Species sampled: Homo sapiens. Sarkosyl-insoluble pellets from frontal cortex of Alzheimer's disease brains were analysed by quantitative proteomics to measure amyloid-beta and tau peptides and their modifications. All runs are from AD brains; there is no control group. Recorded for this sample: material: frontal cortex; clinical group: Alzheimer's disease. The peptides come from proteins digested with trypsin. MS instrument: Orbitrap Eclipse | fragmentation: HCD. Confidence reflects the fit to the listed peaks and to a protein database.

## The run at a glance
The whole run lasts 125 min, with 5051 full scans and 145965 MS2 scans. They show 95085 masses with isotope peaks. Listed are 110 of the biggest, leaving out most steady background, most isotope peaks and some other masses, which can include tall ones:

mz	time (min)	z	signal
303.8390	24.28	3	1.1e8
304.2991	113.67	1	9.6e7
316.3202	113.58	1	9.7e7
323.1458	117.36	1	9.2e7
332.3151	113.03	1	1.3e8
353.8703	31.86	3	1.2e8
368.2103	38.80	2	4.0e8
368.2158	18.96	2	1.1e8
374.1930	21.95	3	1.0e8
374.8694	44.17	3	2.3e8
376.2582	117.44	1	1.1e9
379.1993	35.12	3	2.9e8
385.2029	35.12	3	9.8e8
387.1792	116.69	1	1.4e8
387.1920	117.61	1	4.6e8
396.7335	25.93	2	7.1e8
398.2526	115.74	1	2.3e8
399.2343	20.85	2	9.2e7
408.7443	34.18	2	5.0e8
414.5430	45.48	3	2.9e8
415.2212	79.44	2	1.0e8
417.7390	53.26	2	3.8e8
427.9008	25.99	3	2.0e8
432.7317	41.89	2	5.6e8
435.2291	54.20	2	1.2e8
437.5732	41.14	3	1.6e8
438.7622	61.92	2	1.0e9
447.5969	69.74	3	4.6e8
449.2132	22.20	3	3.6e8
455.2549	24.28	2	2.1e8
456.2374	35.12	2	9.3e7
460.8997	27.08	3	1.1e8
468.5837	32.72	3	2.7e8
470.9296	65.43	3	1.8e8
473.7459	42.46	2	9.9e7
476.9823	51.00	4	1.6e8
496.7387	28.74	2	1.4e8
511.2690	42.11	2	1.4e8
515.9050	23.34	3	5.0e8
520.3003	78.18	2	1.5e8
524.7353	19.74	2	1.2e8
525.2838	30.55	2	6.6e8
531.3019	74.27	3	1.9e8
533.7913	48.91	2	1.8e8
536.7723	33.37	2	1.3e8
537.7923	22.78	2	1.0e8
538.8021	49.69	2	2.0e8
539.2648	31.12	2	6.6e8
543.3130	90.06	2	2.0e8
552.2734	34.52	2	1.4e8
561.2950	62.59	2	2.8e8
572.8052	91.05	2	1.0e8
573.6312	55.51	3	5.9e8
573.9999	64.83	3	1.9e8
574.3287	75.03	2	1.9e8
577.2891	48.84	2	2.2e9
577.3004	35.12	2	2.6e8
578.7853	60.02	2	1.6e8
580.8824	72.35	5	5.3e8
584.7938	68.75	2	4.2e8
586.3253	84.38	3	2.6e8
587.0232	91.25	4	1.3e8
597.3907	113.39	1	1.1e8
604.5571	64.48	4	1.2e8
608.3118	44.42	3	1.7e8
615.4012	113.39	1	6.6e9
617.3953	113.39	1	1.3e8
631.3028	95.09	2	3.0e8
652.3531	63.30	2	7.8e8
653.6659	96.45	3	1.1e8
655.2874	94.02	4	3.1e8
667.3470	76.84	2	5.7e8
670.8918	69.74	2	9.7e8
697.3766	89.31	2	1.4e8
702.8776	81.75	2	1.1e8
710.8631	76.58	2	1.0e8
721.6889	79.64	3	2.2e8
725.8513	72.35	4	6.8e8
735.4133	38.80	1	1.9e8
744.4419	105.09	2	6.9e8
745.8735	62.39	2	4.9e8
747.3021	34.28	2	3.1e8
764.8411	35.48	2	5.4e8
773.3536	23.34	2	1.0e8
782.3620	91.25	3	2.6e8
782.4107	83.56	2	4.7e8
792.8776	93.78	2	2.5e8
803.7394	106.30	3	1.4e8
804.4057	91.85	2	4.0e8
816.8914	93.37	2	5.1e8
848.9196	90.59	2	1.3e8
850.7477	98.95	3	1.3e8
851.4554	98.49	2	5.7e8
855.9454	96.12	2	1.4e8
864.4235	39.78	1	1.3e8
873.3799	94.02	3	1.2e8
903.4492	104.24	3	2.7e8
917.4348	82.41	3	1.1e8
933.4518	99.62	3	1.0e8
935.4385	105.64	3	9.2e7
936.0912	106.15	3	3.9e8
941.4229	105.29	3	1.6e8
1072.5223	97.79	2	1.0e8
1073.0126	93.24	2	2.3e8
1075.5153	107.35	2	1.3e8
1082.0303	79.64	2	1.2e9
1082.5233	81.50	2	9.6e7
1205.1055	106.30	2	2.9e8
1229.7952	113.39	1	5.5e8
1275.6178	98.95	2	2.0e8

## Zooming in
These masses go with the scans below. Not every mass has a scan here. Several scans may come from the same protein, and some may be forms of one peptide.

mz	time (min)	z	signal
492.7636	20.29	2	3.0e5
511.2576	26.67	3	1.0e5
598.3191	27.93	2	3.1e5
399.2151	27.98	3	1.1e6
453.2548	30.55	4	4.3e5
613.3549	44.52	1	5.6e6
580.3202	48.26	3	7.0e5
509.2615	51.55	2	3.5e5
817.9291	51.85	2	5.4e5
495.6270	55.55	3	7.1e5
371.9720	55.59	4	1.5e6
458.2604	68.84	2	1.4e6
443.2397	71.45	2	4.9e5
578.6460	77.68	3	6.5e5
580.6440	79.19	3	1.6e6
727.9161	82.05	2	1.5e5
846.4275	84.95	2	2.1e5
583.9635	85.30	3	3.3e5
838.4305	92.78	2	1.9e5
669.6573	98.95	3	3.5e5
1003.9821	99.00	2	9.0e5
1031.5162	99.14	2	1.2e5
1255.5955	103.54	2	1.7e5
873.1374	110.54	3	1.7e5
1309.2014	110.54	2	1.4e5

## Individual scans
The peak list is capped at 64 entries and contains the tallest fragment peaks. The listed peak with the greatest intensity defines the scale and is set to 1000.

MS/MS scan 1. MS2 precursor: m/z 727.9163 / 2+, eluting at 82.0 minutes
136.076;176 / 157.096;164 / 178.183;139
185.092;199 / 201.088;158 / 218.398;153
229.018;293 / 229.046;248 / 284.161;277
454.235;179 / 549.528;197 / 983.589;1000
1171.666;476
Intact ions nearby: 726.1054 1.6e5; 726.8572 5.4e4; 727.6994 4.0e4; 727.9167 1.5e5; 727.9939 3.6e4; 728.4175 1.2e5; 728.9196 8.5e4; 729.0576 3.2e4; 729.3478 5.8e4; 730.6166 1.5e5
Ions assigned: 157.096 (a2), 185.092 (b2), 284.161 (b3), 454.235 (b5-H2O), 983.589 (y9), 1171.666 (y11)
Top hit: SPVSTPSLPISLTR 60%
Protein: Muscular LMNA-interacting protein (MLIP, Q5VWP3), if the peptide is right

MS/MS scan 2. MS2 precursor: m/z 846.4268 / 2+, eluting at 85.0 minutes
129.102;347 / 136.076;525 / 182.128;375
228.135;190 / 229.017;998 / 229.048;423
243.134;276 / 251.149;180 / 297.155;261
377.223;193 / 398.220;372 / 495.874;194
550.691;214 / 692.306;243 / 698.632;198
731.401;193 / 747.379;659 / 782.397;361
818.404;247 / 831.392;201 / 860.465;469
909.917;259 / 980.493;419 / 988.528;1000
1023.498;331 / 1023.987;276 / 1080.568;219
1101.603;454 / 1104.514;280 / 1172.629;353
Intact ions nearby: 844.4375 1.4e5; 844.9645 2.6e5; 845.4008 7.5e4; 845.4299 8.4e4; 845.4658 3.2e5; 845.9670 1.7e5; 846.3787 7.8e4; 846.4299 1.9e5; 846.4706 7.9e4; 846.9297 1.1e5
Ions assigned: 747.379 (y6), 860.465 (y7), 988.528 (y8), 1101.603 (y9), 1172.629 (y10)
Top hit: VSEGM[Oxidation]ALQLGC[Carbamidomethyl]LELR 90%
Protein: Protein-tyrosine kinase 2-beta (PTK2B, Q14289)

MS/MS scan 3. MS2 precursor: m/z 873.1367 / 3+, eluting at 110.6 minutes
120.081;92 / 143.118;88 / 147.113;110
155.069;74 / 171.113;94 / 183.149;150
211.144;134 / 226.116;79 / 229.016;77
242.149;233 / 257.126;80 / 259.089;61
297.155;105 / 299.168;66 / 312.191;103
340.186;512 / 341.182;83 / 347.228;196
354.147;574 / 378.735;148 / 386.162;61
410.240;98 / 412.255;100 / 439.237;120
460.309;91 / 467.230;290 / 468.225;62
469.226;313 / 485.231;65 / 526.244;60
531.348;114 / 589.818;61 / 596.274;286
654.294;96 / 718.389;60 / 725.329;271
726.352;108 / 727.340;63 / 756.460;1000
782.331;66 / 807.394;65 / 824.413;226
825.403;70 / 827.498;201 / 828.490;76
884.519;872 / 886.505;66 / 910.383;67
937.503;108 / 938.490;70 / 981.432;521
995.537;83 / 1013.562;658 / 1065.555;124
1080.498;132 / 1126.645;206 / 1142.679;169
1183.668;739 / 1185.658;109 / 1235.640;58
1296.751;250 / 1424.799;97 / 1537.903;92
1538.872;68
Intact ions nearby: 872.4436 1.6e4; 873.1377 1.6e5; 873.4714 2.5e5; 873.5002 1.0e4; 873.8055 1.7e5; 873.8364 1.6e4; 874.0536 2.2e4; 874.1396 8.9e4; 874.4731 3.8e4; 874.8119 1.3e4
Ions assigned: 143.118 (internal AV-CO), 147.113 (y1), 171.113 (internal AV), 183.149 (internal LP-CO), 211.144 (internal LP), 226.116 (internal PQ), 242.149 (internal LQ), 257.126 (internal GQA), 297.155 (internal APQ), 299.168 (internal QAV), 340.186 (internal PLE), 347.228 (y3), 354.147 (b3), 378.735 (y7 2+), 410.240 (internal PQAL), 412.255 (internal QAVL), 439.237 (a4), 460.309 (y4), 467.230 (b4), 469.226 (internal PLEE), 531.348 (y5), 596.274 (b5), 756.460 (y7), 782.331 (b7), 827.498 (y8), 884.519 (y9), 981.432 (b9), 1013.562 (y10), 1080.498 (b10), 1126.645 (y11), 1183.668 (y12), 1296.751 (y13), 1424.799 (y14), 1537.903 (y15)
Top hit: C[Pyro-carbamidomethyl]LPLEEGQAVLQLGIEGAPQALSIK 70%
Protein: Protein-tyrosine kinase 2-beta (PTK2B, Q14289), if the peptide is right

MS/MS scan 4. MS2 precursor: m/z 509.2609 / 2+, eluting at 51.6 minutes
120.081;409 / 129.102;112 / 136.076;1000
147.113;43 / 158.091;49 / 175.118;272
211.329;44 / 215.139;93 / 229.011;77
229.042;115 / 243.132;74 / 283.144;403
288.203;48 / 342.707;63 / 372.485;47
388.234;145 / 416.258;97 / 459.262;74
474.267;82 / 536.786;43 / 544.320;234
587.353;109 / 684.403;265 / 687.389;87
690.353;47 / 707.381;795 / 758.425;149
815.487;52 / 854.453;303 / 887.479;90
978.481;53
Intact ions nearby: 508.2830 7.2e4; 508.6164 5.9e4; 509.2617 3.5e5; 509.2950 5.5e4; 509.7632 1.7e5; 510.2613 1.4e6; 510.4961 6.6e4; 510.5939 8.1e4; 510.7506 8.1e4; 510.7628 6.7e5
Ions assigned: 120.081 (imm(F)), 136.076 (imm(Y)), 158.091 (y1-NH3), 175.118 (y1), 283.144 (a2), 288.203 (y2), 416.258 (y3), 544.320 (y4), 690.353 (y5-NH3), 707.381 (y5), 854.453 (y6)
Top hit: YFYQQLR 99%
Protein: Protein-tyrosine kinase 2-beta (PTK2B, Q14289)

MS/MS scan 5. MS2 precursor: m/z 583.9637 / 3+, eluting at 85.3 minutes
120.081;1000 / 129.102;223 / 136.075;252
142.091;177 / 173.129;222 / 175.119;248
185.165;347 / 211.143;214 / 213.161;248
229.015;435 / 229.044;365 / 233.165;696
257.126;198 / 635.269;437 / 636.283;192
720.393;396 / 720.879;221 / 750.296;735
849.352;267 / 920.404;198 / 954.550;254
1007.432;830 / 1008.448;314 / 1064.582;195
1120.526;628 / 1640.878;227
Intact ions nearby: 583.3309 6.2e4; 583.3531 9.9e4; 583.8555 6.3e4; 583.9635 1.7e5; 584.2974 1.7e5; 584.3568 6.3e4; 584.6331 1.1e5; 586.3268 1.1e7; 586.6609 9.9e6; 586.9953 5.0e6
Ions assigned: 120.081 (imm(F)), 136.075 (imm(Y)), 175.119 (y1), 233.165 (a2), 635.269 (y4), 750.296 (y5), 849.352 (y6), 920.404 (y7), 1007.432 (y8), 1120.526 (y9)
Top hit: LFQQILSAVDYC[Carbamidomethyl]HR 99%
Protein: 5'-AMP-activated protein kinase catalytic subunit alpha-2 (PRKAA2, P54646)

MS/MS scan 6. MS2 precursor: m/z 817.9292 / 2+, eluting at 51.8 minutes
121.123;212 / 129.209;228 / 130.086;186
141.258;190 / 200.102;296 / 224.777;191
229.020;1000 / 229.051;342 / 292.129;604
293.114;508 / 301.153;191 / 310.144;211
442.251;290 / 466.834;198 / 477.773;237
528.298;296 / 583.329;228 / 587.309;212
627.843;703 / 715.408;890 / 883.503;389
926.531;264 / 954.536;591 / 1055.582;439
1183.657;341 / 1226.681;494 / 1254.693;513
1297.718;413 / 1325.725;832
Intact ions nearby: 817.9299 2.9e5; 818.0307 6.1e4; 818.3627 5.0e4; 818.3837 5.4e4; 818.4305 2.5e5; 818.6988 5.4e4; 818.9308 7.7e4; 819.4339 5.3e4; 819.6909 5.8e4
Ions assigned: 200.102 (internal QA), 292.129 (y2-H2O), 293.114 (y2-NH3), 301.153 (internal ATQ), 310.144 (y2), 442.251 (b9 2+), 477.773 (b10 2+), 528.298 (b11 2+), 583.329 (b12-H2O 2+), 627.843 (b13 2+), 715.408 (b7), 883.503 (b9), 954.536 (b10), 1055.582 (b11), 1183.657 (b12), 1226.681 (a13), 1254.693 (b13), 1297.718 (a14), 1325.725 (b14)
Top hit: RVTITGSPAATQAAQY 90%
Protein: RNA-binding protein Nova-2 (NOVA2, Q9UNW9)

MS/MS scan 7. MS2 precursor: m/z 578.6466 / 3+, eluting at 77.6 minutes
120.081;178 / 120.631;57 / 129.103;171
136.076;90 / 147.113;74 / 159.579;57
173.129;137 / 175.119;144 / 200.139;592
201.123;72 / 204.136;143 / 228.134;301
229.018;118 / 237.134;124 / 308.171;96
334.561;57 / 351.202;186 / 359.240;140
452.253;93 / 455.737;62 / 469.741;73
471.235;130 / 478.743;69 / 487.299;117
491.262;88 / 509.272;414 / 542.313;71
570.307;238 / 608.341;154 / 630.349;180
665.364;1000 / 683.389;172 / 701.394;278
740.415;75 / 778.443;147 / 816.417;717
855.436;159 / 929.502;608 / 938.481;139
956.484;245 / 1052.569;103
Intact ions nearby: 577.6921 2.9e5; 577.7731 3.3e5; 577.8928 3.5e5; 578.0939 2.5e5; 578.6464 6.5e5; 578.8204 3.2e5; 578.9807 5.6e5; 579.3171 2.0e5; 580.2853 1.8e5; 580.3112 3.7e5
Ions assigned: 120.081 (imm(F)), 129.103 (y1-H2O), 136.076 (imm(Y)), 147.113 (y1), 204.136 (y2), 308.171 (b3), 351.202 (y3), 452.253 (y4), 469.741 (b9-H2O 2+), 471.235 (b4), 478.743 (b9 2+), 491.262 (y5-H2O), 509.272 (y5), 542.313 (a5), 570.307 (b5), 608.341 (y6), 665.364 (y7), 683.389 (b6), 740.415 (b7), 778.443 (y8), 855.436 (b8), 938.481 (b9-H2O), 956.484 (b9)
Top hit: IGHYVLGDTLGVGTFGK 99%
Protein: 5'-AMP-activated protein kinase catalytic subunit alpha-2 (PRKAA2, P54646)

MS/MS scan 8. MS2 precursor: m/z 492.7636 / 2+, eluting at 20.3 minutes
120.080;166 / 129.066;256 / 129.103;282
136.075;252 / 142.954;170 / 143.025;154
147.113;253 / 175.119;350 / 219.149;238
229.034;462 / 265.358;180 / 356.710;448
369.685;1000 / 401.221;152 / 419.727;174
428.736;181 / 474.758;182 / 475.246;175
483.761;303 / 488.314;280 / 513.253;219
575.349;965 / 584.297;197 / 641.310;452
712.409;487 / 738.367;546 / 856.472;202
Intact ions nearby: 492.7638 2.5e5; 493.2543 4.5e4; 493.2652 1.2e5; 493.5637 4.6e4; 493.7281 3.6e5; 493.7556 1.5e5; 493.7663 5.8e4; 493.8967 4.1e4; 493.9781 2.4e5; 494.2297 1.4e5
Ions assigned: 129.066 (b2), 175.119 (y1), 356.710 (y6 2+), 419.727 (y8-H2O 2+), 428.736 (y8 2+), 483.761 (p-H2O 2+), 488.314 (y4), 575.349 (y5), 712.409 (y6), 856.472 (y8)
Top hit: GAGSHSLTVR 99%
Protein: Tyrosine-protein phosphatase non-receptor type 5 (PTPN5, P54829)

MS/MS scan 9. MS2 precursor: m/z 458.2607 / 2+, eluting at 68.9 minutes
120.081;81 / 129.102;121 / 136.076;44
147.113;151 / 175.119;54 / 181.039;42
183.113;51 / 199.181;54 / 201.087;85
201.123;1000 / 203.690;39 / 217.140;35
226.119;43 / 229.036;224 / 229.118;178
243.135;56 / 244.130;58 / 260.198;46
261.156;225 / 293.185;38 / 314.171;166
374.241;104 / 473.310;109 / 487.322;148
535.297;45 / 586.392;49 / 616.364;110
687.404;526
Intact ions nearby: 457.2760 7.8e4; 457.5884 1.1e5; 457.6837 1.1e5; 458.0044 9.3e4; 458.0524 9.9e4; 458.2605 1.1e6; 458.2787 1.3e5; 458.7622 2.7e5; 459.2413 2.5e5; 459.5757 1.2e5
Ions assigned: 129.102 (y1-H2O), 147.113 (y1), 201.087 (internal AE), 201.123 (a2), 229.118 (b2), 243.135 (internal EL), 244.130 (y2-NH3), 261.156 (y2), 314.171 (internal LAE), 374.241 (y3), 487.322 (y4), 616.364 (y5), 687.404 (y6)
Top hit: DLAELINK 99%
Protein: Protein-tyrosine kinase 2-beta (PTK2B, Q14289)

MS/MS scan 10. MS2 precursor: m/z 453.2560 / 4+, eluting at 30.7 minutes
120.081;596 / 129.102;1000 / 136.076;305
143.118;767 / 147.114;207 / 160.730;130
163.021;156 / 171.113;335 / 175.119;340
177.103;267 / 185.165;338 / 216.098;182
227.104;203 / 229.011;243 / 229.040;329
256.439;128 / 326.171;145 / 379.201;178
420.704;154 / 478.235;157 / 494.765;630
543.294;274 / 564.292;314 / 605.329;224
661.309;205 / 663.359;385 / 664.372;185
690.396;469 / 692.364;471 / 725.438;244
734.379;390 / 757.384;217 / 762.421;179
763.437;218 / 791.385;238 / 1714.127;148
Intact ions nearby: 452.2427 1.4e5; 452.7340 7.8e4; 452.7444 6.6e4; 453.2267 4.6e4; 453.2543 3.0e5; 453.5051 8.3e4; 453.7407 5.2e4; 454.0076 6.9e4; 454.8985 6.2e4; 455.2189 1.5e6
Ions assigned: 175.119 (y1), 326.171 (internal PEV), 494.765 (y8 2+), 543.294 (y9 2+), 564.292 (y4), 663.359 (y5), 762.421 (y6)
Top hit: KRPLETPPEVVC[Carbamidomethyl]TKR 90%
Protein: RNA-binding protein Nova-2 (NOVA2, Q9UNW9)

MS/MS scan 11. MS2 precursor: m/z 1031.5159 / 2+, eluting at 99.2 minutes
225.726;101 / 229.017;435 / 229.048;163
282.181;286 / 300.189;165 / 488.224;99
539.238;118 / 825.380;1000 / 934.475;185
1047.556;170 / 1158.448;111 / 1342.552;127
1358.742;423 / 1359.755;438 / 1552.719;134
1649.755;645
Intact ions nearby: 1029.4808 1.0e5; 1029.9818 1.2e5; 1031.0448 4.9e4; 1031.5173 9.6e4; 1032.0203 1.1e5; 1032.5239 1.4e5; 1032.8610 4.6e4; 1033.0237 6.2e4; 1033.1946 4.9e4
Ions assigned: 282.181 (b3-H2O), 300.189 (b3), 539.238 (y4), 825.380 (y15 2+), 1158.448 (y10), 1342.552 (y12), 1552.719 (y14), 1649.755 (y15)
Top hit: VSIIPPIALNSTDSDGFC[Carbamidomethyl]R 90%
Protein: Diacylglycerol kinase eta (DGKH, Q86XP1)

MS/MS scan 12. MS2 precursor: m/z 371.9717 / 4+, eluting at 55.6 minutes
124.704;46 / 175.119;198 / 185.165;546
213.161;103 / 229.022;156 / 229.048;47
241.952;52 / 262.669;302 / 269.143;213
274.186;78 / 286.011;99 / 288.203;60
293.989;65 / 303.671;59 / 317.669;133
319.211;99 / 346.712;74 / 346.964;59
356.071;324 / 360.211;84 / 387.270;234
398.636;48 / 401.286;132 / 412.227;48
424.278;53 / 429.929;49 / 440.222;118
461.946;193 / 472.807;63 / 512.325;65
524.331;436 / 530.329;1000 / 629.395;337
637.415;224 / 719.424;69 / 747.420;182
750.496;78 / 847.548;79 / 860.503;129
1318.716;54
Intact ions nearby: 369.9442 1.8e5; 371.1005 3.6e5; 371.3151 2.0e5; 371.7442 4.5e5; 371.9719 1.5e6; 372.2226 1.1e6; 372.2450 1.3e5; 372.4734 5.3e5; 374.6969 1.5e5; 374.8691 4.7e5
Ions assigned: 175.119 (y1), 262.669 (y4 2+), 274.186 (y2), 319.211 (y5 2+), 346.712 (y12 4+), 346.964 (y12 4+ iso1), 387.270 (y3), 424.278 (y7 2+), 440.222 (internal PDRA), 461.946 (y12 3+), 472.807 (y8 2+), 524.331 (y4), 637.415 (y5), 750.496 (y6), 847.548 (y7)
Top hit: TPDRAPPLLHLVR 99%
Protein: Tyrosine-protein phosphatase non-receptor type 5 (PTPN5, P54829)

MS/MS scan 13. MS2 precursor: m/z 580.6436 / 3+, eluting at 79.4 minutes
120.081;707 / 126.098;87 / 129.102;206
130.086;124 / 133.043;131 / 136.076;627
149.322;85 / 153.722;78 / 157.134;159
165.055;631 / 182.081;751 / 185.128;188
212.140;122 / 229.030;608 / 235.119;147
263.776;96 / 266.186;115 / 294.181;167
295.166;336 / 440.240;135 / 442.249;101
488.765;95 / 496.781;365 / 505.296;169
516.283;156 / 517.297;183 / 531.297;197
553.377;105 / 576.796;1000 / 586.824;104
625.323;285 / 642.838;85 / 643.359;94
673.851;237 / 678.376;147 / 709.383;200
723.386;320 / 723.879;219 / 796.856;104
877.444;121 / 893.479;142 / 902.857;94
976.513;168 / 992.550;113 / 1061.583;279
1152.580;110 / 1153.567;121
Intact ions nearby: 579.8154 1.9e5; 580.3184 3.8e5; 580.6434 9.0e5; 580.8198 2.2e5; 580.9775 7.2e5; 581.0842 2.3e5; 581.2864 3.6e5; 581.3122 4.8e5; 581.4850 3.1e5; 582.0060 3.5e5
Ions assigned: 133.043 (imm(C(cam))), 136.076 (imm(Y)), 182.081 (y1), 294.181 (internal PPV), 295.166 (y2), 440.240 (b8 2+), 496.781 (b9 2+), 576.796 (b10 2+), 625.323 (b11 2+), 673.851 (b12 2+), 723.386 (b13 2+), 992.550 (b9), 1152.580 (b10)
Top hit: GDRLPKPDLC[Carbamidomethyl]PPVLY 99%
Protein: Protein-tyrosine kinase 2-beta (PTK2B, Q14289)

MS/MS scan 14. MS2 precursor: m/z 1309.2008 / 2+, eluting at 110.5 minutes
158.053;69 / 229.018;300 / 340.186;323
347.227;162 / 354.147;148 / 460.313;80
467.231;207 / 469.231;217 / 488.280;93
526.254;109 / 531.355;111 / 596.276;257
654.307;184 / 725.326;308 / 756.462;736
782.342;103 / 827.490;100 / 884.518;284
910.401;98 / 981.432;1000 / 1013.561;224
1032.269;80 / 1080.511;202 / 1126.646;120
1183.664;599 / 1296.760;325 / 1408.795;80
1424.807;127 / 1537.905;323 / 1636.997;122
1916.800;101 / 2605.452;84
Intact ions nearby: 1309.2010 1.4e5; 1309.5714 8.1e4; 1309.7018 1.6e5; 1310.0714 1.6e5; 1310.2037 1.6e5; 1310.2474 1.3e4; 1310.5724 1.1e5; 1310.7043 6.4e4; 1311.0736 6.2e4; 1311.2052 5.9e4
Ions assigned: 340.186 (internal PLE), 347.227 (y3), 354.147 (b3), 460.313 (y4), 467.231 (b4), 469.231 (internal PLEE), 526.254 (internal PLEEG), 531.355 (y5), 596.276 (b5), 654.307 (internal PLEEGQ), 725.326 (b6), 756.462 (y7), 782.342 (b7), 827.490 (y8), 884.518 (y9), 910.401 (b8), 981.432 (b9), 1013.561 (y10), 1080.511 (b10), 1126.646 (y11), 1183.664 (y12), 1296.760 (y13), 1424.807 (y14), 1537.905 (y15)
Top hit: C[Pyro-carbamidomethyl]LPLEEGQAVLQLGIEGAPQALSIK 70%
Protein: Protein-tyrosine kinase 2-beta (PTK2B, Q14289), if the peptide is right

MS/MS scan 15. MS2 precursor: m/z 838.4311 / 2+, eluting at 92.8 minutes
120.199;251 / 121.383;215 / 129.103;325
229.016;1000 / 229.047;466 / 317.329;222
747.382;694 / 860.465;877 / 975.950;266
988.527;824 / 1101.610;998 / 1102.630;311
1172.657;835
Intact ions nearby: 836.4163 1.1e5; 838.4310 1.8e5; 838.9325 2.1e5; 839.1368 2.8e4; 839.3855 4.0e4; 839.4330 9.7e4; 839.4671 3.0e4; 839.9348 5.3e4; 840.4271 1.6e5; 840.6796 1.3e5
Against scan 2, the neutral mass is about 15.99 Da lighter. The peaks in common include that scan's y6, y7, y8 and y9.
Ions assigned: 747.382 (y6), 860.465 (y7), 988.527 (y8), 1101.610 (y9), 1172.657 (y10)
Top hit: VSEGMALQLGC[Carbamidomethyl]LELR 90%
Protein: Protein-tyrosine kinase 2-beta (PTK2B, Q14289)

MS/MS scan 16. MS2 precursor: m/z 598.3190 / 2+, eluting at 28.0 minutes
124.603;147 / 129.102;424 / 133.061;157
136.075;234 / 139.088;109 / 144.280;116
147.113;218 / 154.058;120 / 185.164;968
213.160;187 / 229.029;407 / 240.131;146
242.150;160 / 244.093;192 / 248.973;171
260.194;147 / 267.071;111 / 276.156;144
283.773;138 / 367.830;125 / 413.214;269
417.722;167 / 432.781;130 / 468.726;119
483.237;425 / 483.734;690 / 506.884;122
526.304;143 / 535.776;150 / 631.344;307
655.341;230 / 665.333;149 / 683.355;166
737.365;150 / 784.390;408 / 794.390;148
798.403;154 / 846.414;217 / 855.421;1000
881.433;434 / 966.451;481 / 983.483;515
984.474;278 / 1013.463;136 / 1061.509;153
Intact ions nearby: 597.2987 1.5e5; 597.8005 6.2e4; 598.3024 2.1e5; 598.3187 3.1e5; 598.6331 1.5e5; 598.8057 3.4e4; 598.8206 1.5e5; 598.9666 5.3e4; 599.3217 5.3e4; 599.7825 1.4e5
Ions assigned: 129.102 (y1-H2O), 147.113 (y1), 185.164 (a2), 213.160 (b2), 242.150 (internal LQ), 276.156 (y2), 413.214 (y3), 483.237 (y8-H2O 2+), 483.734 (y8-NH3 2+), 526.304 (y4), 655.341 (y5), 784.390 (y6), 855.421 (y7), 966.451 (y8-NH3), 983.483 (y8)
Top hit: VLQAEELHEK 99%
Protein: Tyrosine-protein phosphatase non-receptor type 5 (PTPN5, P54829)

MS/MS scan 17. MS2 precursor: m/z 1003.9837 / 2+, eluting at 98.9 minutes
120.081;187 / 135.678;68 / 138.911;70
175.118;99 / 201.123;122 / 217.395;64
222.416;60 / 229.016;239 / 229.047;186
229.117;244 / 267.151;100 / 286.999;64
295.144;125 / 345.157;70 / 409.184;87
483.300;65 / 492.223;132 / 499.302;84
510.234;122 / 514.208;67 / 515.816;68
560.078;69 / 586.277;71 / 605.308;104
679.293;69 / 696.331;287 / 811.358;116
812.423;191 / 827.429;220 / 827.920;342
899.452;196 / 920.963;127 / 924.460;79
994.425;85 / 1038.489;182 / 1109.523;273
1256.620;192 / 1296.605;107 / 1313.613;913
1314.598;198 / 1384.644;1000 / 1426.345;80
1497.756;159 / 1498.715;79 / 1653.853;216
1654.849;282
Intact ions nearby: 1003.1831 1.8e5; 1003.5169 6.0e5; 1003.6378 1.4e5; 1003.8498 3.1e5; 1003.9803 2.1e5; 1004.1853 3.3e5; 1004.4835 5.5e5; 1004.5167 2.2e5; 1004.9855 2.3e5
Ions assigned: 120.081 (imm(F)), 175.118 (y1), 267.151 (a2), 295.144 (b2), 409.184 (b3), 492.223 (b4-H2O), 510.234 (b4), 605.308 (b5-H2O), 696.331 (y5), 811.358 (y6), 1038.489 (y8), 1109.523 (y9), 1313.613 (y11), 1384.644 (y12)
Top hit: FFNTLAGFANIDQETYR 99%
Protein: Protein-tyrosine kinase 2-beta (PTK2B, Q14289)
Probable second peptide in the scan: VELSEQQLQLWPSDVDKLSPTDNLPR [z=3] - 229.117 (b2), 499.302 (y4), 812.423 (y7), 899.452 (y8), 1653.853 (y15)

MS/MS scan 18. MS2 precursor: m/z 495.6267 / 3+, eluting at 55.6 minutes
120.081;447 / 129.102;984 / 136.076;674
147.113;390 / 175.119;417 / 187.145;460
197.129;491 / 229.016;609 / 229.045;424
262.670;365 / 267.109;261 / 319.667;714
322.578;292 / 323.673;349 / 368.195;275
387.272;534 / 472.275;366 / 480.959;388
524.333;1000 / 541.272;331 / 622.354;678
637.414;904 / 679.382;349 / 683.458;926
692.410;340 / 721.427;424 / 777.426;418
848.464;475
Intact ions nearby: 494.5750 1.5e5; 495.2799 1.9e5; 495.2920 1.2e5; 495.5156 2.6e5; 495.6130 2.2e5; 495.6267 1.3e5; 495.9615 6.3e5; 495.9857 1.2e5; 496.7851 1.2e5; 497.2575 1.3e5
Same neutral mass as scan 12, in a different charge state and at about the same time. The peaks in common include scan 12's y1, y3, y4, y4 2+ and y5.
Ions assigned: 175.119 (y1), 262.670 (y4 2+), 319.667 (b6 2+), 368.195 (b7 2+), 387.272 (y3), 472.275 (b9-H2O 2+), 524.333 (y4), 541.272 (b5), 637.414 (y5), 692.410 (y12 2+), 848.464 (b8)
Top hit: TPDRAPPLLHLVR 99%
Protein: Tyrosine-protein phosphatase non-receptor type 5 (PTPN5, P54829)

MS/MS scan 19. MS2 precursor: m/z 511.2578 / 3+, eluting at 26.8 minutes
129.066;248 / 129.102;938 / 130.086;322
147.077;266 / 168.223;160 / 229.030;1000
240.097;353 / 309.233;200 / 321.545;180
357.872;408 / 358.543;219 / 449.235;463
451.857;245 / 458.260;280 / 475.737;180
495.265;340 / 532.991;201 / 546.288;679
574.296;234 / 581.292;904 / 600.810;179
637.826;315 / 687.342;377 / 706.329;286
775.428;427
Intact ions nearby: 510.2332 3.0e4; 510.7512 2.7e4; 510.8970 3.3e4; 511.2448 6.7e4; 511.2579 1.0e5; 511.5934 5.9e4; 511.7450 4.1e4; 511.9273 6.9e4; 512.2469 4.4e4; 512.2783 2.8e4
Ions assigned: 129.102 (y1-H2O), 130.086 (y1-NH3), 240.097 (b2-H2O), 449.235 (y4), 495.265 (y9 2+), 546.288 (y5), 581.292 (y11 2+), 637.826 (y12 2+), 775.428 (y7)
Top hit: EQLGDDVTKPSSQK 90%
Protein: Diacylglycerol kinase eta (DGKH, Q86XP1)

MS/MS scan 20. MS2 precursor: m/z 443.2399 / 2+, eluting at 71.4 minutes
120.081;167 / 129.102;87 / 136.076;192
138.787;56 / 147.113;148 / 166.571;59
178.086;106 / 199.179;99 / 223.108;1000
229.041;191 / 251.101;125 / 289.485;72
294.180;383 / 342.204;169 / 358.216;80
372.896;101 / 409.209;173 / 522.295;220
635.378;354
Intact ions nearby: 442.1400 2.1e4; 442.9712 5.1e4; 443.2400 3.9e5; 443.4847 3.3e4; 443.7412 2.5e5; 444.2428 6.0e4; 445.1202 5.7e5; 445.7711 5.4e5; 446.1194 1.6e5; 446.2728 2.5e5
Ions assigned: 120.081 (imm(F)), 129.102 (y1-H2O), 136.076 (imm(Y)), 147.113 (y1), 223.108 (a2), 251.101 (b2), 294.180 (y2), 342.204 (internal LLD), 409.209 (y3), 522.295 (y4), 635.378 (y5)
Top hit: SYLLDFK 99%
Protein: 5'-AMP-activated protein kinase catalytic subunit alpha-2 (PRKAA2, P54646)

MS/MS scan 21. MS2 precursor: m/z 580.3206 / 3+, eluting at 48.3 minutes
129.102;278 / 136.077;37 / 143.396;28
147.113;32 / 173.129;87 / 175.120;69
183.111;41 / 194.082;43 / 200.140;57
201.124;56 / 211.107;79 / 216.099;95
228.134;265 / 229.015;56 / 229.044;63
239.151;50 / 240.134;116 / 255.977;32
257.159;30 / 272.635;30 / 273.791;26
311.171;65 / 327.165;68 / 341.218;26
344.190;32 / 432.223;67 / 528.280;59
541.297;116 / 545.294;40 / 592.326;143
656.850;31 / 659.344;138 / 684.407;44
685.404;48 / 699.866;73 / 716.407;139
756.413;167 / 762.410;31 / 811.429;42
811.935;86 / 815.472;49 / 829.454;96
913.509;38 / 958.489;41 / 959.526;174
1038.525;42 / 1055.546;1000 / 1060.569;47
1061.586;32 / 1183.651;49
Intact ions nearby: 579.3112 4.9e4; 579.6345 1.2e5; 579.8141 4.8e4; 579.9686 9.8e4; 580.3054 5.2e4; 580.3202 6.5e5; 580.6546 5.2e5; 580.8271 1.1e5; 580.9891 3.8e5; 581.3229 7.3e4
Ions assigned: 173.129 (internal LS-CO), 175.120 (y1), 183.111 (internal LS-H2O), 200.140 (a2), 201.124 (internal LS), 211.107 (b2-NH3), 216.099 (internal SQ), 228.134 (b2), 257.159 (internal QK), 341.218 (b3), 432.223 (y3), 528.280 (y9 2+), 545.294 (y4), 592.326 (y10 2+), 659.344 (y5), 684.407 (b6), 699.866 (y12 2+), 756.413 (y13 2+), 811.429 (y7-H2O), 811.935 (y14-NH3 2+), 829.454 (y7), 958.489 (y8), 1038.525 (y9-NH3), 1055.546 (y9), 1183.651 (y10)
Top hit: VQLSQKPEGINLQER 99%
Protein: RNA-binding protein Nova-2 (NOVA2, Q9UNW9)

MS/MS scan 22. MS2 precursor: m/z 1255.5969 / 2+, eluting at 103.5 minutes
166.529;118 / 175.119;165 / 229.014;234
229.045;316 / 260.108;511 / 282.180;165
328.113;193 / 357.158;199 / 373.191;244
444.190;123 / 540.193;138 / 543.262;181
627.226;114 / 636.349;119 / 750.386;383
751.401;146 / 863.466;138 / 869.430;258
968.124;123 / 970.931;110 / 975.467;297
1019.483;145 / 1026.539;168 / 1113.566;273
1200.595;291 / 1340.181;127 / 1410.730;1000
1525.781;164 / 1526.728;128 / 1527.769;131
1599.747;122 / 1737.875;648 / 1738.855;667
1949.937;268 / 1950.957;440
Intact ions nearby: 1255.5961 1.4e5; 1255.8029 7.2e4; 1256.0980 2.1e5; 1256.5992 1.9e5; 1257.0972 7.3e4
Ions assigned: 175.119 (y1), 260.108 (b2), 328.113 (internal DPD), 373.191 (b3), 540.193 (internal PDPDD), 543.262 (b5-H2O), 636.349 (y5), 750.386 (y6), 863.466 (y7), 869.430 (y15 2+), 975.467 (y17 2+), 1026.539 (y8), 1113.566 (y9), 1200.595 (y10), 1410.730 (y12), 1525.781 (y13), 1737.875 (y15), 1949.937 (y17)
Top hit: VC[Carbamidomethyl]LTSPDPDDPLSSYINANYIR 99%
Protein: Tyrosine-protein phosphatase non-receptor type 5 (PTPN5, P54829)

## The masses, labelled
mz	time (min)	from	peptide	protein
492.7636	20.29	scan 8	GAGSHSLTVR	PTPN5
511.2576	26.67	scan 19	EQLGDDVTKPSSQK	DGKH
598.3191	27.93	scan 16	VLQAEELHEK	PTPN5
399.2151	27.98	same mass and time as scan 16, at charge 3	VLQAEELHEK	PTPN5
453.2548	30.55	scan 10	KRPLETPPEVVC[Carbamidomethyl]TKR	NOVA2
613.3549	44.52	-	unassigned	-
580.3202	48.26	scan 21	VQLSQKPEGINLQER	NOVA2
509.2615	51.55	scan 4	YFYQQLR	PTK2B
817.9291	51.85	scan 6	RVTITGSPAATQAAQY	NOVA2
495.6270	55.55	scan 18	TPDRAPPLLHLVR	PTPN5
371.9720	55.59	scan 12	TPDRAPPLLHLVR	PTPN5
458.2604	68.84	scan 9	DLAELINK	PTK2B
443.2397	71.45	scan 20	SYLLDFK	PRKAA2
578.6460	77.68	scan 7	IGHYVLGDTLGVGTFGK	PRKAA2
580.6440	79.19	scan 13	GDRLPKPDLC[Carbamidomethyl]PPVLY	PTK2B
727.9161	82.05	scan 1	SPVSTPSLPISLTR (uncertain)	MLIP, if the peptide is right
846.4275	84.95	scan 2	VSEGM[Oxidation]ALQLGC[Carbamidomethyl]LELR	PTK2B
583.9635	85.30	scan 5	LFQQILSAVDYC[Carbamidomethyl]HR	PRKAA2
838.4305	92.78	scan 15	VSEGMALQLGC[Carbamidomethyl]LELR	PTK2B
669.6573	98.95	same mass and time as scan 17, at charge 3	FFNTLAGFANIDQETYR	PTK2B
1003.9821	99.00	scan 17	FFNTLAGFANIDQETYR	PTK2B
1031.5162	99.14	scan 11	VSIIPPIALNSTDSDGFC[Carbamidomethyl]R	DGKH
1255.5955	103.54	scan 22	VC[Carbamidomethyl]LTSPDPDDPLSSYINANYIR	PTPN5
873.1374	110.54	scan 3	C[Pyro-carbamidomethyl]LPLEEGQAVLQLGIEGAPQALSIK (uncertain)	PTK2B, if the peptide is right
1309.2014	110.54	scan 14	C[Pyro-carbamidomethyl]LPLEEGQAVLQLGIEGAPQALSIK (uncertain)	PTK2B, if the peptide is right

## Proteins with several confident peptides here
- Scans 2, 4, 9, 13, 15 and 17: 5 peptides of Protein-tyrosine kinase 2-beta (PTK2B, Q14289). These scans cover residues 153-159, 170-184, 250-266, 641-655 and 949-956 of its 1009 residues. Scans 3 and 14 may belong here too.
- Scans 5, 7 and 20: 3 peptides of 5'-AMP-activated protein kinase catalytic subunit alpha-2 (PRKAA2, P54646). These scans cover residues 13-29, 119-132 and 464-470 of its 552 residues.
- Scans 6, 10 and 21: 3 peptides of RNA-binding protein Nova-2 (NOVA2, Q9UNW9). These scans cover residues 10-24, 164-178 and 456-471 of its 492 residues.
- Scans 8, 12, 16, 18 and 22: 4 peptides of Tyrosine-protein phosphatase non-receptor type 5 (PTPN5, P54829). These scans cover residues 76-85, 284-293, 339-360 and 464-476 of its 565 residues.
- Scans 11 and 19: 2 peptides of Diacylglycerol kinase eta (DGKH, Q86XP1). These scans cover residues 305-323 and 597-610 of its 1220 residues.